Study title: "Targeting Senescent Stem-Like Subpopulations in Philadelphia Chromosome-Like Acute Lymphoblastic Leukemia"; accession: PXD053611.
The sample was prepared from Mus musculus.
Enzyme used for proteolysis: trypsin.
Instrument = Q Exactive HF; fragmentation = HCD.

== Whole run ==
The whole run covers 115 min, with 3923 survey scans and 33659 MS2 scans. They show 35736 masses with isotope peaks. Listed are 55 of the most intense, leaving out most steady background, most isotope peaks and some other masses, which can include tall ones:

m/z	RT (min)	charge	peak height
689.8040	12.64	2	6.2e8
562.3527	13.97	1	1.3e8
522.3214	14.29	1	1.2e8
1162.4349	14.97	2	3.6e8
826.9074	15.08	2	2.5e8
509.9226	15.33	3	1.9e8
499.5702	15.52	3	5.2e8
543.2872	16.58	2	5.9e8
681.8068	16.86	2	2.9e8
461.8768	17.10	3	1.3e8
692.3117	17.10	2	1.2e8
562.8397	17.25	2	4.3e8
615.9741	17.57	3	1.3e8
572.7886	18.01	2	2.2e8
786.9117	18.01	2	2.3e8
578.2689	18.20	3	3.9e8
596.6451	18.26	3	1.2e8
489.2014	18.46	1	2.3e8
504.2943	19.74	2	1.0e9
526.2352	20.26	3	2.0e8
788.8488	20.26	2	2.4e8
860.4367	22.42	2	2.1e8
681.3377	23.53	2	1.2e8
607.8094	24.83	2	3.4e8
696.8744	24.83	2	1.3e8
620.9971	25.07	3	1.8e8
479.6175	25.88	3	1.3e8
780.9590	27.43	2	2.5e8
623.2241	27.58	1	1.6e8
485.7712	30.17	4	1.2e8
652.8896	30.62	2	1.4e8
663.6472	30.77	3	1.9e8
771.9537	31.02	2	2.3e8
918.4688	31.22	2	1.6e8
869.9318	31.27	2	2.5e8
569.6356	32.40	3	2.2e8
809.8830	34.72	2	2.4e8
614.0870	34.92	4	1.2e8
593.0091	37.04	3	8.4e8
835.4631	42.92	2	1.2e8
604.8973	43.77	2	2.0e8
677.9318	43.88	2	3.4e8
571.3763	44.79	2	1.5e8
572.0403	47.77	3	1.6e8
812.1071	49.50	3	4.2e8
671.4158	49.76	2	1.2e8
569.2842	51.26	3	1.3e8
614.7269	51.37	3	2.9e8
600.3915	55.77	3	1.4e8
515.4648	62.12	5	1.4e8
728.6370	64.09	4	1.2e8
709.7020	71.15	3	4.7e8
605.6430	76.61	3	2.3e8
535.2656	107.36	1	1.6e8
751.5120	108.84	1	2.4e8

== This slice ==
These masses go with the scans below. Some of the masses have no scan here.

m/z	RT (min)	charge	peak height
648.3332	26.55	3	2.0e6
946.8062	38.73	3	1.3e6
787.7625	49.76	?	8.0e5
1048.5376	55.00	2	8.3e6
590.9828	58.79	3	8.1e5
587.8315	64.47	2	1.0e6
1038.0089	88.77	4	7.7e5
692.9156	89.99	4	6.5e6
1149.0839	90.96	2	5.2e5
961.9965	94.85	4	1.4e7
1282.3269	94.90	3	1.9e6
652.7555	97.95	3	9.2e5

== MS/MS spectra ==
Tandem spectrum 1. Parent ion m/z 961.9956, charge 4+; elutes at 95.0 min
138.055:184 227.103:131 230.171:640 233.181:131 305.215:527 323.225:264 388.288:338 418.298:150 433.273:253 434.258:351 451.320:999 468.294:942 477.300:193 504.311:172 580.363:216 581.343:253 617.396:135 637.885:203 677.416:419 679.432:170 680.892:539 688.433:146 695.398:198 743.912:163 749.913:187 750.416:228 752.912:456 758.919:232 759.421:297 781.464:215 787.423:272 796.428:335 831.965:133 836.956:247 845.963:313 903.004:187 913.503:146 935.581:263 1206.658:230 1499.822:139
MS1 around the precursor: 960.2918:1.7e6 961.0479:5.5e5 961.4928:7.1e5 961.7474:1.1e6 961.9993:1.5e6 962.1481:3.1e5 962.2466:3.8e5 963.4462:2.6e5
Candidate peptides:
1) (+304.21)-EK(+304.21)S(+79.97)PEIDDSVIVIDSS(+79.97)PTSIREPEK(+304.21) at M+2, probability 0.80
2) (+304.21)-EK(+304.21)S(+79.97)PEIDDSVIVIDS(+79.97)SPTSIREPEK(+304.21) at M+2, probability 0.15
These differ only in where the modification sits.
Assignments (first sequence):
  227.103 PE internal
  305.215 tag ion
  434.258 b1
  451.320 y1
  468.294 b3-H3PO4++
  580.363 y2
  581.343 b5-H3PO4++
  637.885 b6-H3PO4++
  677.416 y3
  680.892 y9++
  695.398 b7-H3PO4++
  752.912 b8-H3PO4++
  758.919 y11-H3PO4++
  759.421 y11-H3PO4++ isotope
  796.428 b9-H3PO4++
  845.963 b10-H3PO4++
  935.581 b3-H3PO4

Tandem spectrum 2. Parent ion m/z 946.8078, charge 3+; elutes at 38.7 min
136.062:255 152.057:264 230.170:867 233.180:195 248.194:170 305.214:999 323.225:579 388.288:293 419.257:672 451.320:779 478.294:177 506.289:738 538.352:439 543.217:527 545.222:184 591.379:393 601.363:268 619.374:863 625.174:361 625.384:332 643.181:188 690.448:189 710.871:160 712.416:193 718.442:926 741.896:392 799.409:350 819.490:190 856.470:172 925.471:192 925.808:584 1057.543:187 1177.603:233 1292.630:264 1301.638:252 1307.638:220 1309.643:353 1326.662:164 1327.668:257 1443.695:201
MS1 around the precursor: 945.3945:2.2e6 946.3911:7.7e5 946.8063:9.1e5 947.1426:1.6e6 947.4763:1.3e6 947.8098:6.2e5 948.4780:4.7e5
Candidate peptides:
1) (+304.21)-NSLVTGGEDDRM(+15.99)SVNSGSSSSK(+304.21), probability 0.99
Assignments:
  305.214 tag ion
  419.257 b1
  451.320 y1
  478.294 a2
  506.289 b2
  538.352 y2
  591.379 a3
  601.363 b3-H2O
  619.374 b3
  625.384 y3
  690.448 a4
  712.416 y4
  718.442 b4
  819.490 b5
  856.470 y6
  925.471 precursor-CH4SO+++
  925.808 precursor-CH4SO+++ isotope
  1057.543 y8
  1177.603 b9
  1292.630 b10

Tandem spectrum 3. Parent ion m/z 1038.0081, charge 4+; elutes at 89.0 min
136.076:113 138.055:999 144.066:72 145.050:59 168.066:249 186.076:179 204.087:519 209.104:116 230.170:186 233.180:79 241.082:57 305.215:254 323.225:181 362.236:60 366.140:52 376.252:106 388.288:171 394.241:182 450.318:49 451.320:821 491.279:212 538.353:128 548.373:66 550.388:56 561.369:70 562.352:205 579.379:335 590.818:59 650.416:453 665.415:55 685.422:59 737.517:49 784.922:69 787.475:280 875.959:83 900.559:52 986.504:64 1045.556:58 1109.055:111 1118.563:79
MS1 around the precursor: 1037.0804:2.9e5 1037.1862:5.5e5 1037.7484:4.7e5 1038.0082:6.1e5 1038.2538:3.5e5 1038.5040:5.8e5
Candidate peptides: unknown

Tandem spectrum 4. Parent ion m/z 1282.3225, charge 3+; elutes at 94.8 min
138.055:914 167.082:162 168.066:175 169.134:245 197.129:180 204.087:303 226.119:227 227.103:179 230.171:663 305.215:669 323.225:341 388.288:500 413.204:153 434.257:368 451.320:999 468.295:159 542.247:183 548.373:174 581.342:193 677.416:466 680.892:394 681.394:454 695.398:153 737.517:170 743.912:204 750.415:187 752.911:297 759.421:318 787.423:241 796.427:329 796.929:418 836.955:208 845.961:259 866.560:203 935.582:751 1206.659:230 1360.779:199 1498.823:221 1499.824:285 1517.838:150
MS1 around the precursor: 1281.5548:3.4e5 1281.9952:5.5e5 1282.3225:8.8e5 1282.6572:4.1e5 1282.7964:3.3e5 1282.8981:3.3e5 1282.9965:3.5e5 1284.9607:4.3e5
Candidate peptides:
1) (+304.21)-EK(+304.21)S(+79.97)PEIDDSVIVIDSS(+79.97)PTSIREPEK(+304.21) at M+2, probability 0.75
2) (+304.21)-EK(+304.21)S(+79.97)PEIDDSVIVIDS(+79.97)SPTSIREPEK(+304.21) at M+2, probability 0.15
These differ only in where the modification sits.
Assignments (first sequence):
  305.215 tag ion
  434.257 b1
  451.320 y1
  468.295 b3-H3PO4++
  581.342 b5-H3PO4++
  677.416 y3
  680.892 y9++
  681.394 y9++ isotope
  695.398 b7-H3PO4++
  752.911 b8-H3PO4++
  796.427 b9-H3PO4++
  796.929 b9-H3PO4++ isotope
  845.961 b10-H3PO4++
  866.560 b2
  935.582 b3-H3PO4
  1360.779 y9

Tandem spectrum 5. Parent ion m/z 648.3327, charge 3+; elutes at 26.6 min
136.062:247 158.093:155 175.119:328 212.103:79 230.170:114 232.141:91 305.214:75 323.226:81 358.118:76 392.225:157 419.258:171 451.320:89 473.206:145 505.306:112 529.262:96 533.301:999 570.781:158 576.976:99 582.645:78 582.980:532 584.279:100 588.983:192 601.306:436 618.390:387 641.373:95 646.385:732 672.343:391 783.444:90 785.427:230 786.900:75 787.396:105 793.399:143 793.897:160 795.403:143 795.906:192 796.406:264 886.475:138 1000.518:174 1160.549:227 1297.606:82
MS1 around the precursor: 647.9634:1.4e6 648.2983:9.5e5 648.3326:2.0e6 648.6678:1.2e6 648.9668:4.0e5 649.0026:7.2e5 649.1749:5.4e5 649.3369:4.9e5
Candidate peptides:
1) (+304.21)-NNIHC(+57.02)NTIAPNAGSR, probability 0.99
Assignments:
  158.093 y1-NH3
  175.119 y1
  212.103 PN internal
  305.214 tag ion
  392.225 b4++
  419.258 b1
  505.306 a2
  529.262 b6++
  533.301 b2
  570.781 b7-H2O++
  584.279 y6-NH3
  601.306 y6
  618.390 a3
  646.385 b3
  672.343 y7
  783.444 b4
  785.427 y8
  886.475 y9
  1000.518 y10
  1160.549 y11
  1297.606 y12

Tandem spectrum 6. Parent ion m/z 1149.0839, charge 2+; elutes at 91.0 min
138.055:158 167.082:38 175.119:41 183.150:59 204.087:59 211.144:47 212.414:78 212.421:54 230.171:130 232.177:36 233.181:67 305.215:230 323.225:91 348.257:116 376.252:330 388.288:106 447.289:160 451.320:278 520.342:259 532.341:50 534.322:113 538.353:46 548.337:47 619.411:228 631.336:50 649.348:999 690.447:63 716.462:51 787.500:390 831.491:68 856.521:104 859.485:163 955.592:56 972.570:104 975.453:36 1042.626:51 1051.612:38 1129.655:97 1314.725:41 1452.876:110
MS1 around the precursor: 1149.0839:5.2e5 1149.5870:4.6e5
Candidate peptides:
1) (+304.21)-AASDPLLSSVS(+79.97)PAVS(+79.97)K(+304.21), probability 0.60
2) (+304.21)-AASDPLLSS(+79.97)VSPAVS(+79.97)K(+304.21), probability 0.15
3) (+304.21)-AASDPLLS(+79.97)SVSPAVS(+79.97)K(+304.21), probability 0.15
These differ only in where the modification sits.
Assignments (first sequence):
  183.150 PL-CO internal
  211.144 PL internal
  305.215 tag ion
  348.257 a1
  376.252 b1
  447.289 b2
  451.320 y1
  520.342 y2-H3PO4
  534.322 b3
  619.411 y3-H3PO4
  631.336 b4-H2O
  649.348 b4
  690.447 y4-H3PO4
  787.500 y5-H3PO4
  831.491 a6
  859.485 b6
  972.570 b7
  1314.725 b11-H3PO4

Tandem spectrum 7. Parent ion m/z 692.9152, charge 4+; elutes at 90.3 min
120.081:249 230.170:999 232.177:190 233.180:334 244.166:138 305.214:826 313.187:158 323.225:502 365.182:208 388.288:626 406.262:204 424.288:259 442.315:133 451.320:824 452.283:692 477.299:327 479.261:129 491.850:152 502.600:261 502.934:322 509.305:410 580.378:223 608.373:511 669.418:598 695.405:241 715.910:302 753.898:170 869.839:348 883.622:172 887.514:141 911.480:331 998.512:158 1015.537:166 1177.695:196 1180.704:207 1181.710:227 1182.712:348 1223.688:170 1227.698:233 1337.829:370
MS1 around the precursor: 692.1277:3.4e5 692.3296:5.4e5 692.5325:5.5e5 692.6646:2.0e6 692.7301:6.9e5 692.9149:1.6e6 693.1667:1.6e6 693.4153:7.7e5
Candidate peptides: not identified

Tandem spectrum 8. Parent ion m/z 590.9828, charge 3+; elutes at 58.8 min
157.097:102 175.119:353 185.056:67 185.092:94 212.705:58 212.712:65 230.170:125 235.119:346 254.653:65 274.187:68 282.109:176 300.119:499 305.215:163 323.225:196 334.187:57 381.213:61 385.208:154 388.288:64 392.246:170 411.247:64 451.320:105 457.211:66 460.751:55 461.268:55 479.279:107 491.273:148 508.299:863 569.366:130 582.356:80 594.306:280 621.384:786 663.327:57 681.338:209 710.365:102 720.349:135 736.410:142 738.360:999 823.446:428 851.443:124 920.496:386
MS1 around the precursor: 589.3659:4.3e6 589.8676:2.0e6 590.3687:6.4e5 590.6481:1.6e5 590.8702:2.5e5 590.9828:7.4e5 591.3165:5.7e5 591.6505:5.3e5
Candidate peptides:
1) (+304.21)-SSDSGLPSDIPHVR, probability 0.99
Assignments:
  157.097 PS-CO internal
  175.119 y1
  185.092 PS internal
  235.119 PH internal
  254.653 y4++
  274.187 y2
  282.109 PSD-H2O internal
  300.119 PSD internal
  305.215 tag ion
  334.187 PHV internal
  392.246 b1
  411.247 y3
  460.751 y8++
  461.268 b2-H2O
  479.279 b2
  491.273 y4-NH3
  508.299 y4
  594.306 b3
  621.384 y5
  663.327 b4-H2O
  681.338 b4
  710.365 a5
  720.349 b5-H2O
  736.410 y6
  738.360 b5
  823.446 y7
  851.443 b6
  920.496 y8

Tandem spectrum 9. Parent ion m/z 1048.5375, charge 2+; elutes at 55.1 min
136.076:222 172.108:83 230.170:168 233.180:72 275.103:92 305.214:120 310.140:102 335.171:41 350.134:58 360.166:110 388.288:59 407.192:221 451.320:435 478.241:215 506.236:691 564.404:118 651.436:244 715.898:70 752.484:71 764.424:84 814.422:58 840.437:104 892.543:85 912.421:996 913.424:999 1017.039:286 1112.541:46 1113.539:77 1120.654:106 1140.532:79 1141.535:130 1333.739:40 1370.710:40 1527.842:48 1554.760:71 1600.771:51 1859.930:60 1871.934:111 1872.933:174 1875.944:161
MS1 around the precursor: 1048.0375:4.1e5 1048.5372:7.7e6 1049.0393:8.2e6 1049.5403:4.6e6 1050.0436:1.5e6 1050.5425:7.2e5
Candidate peptides:
1) (+42.01)-SYGRPPPDVEGM(+15.99)TSLK(+304.21), probability 0.99
Assignments:
  136.076 imm(Y)
  275.103 b2-H2O
  305.214 tag ion
  310.140 PPD internal
  350.134 b3
  407.192 PPPD internal
  451.320 y1
  478.241 a4
  506.236 b4
  564.404 y2
  651.436 y3
  752.484 y4
  892.543 y6-CH4SO
  912.421 b8
  913.424 b8 isotope
  1112.541 a10
  1120.654 y8-CH4SO
  1140.532 b10

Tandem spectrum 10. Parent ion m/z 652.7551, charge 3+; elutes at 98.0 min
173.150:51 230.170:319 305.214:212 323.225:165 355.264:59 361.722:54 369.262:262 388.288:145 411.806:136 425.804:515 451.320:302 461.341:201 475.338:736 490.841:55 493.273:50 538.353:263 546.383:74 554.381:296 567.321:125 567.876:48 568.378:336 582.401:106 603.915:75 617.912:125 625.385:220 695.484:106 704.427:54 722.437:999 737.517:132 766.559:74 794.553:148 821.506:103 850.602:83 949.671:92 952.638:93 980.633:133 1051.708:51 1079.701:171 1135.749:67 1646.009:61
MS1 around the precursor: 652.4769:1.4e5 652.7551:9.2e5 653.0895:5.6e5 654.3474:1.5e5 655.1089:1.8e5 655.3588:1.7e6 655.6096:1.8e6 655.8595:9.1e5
Candidate peptides:
1) (+304.21)-K(+304.21)LVWVPSSK(+304.21), probability 0.99
Assignments:
  305.214 tag ion
  361.722 y4++
  369.262 b1++
  425.804 b2++
  451.320 y1
  475.338 b3++
  538.353 y2
  568.378 b4++
  617.912 b5++
  625.385 y3
  704.427 y4-H2O
  722.437 y4
  737.517 b1
  821.506 y5
  850.602 b2
  949.671 b3
  1135.749 b4

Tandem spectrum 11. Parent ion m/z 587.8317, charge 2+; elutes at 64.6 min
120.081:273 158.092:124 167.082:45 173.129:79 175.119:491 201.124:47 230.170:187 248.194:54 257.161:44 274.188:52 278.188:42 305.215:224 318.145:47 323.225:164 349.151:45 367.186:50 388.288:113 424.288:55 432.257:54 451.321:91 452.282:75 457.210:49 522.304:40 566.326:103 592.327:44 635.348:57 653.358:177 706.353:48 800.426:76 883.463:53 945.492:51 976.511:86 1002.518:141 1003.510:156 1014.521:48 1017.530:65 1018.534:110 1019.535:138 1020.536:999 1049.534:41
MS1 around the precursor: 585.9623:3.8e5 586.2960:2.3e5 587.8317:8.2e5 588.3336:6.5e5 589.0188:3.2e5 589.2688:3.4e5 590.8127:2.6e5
Candidate peptides:
1) (+304.21)-FNSFTVR, probability 0.99
Assignments:
  120.081 imm(F)
  158.092 y1-NH3
  175.119 y1
  257.161 y2-NH3
  274.188 y2
  305.215 tag ion
  349.151 NSF internal
  424.288 a1
  452.282 b1
  522.304 y4
  566.326 b2
  635.348 b3-H2O
  653.358 b3
  706.353 y6-NH3
  800.426 b4
  883.463 b5-H2O

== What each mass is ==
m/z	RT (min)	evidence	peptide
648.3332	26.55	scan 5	(+304.21)-NNIHC(+57.02)NTIAPNAGSR
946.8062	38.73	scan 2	(+304.21)-NSLVTGGEDDRM(+15.99)SVNSGSSSSK(+304.21)
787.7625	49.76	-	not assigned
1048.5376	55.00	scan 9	(+42.01)-SYGRPPPDVEGM(+15.99)TSLK(+304.21)
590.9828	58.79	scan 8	(+304.21)-SSDSGLPSDIPHVR
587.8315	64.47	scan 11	(+304.21)-FNSFTVR
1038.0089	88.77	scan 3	not assigned
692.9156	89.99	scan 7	not assigned
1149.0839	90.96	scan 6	(+304.21)-AASDPLLSSVS(+79.97)PAVS(+79.97)K(+304.21) (site uncertain)
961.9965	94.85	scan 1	(+304.21)-EK(+304.21)S(+79.97)PEIDDSVIVIDSS(+79.97)PTSIREPEK(+304.21) at M+2 (site uncertain)
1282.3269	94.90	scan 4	(+304.21)-EK(+304.21)S(+79.97)PEIDDSVIVIDSS(+79.97)PTSIREPEK(+304.21) at M+2 (site uncertain)
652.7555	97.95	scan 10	(+304.21)-K(+304.21)LVWVPSSK(+304.21)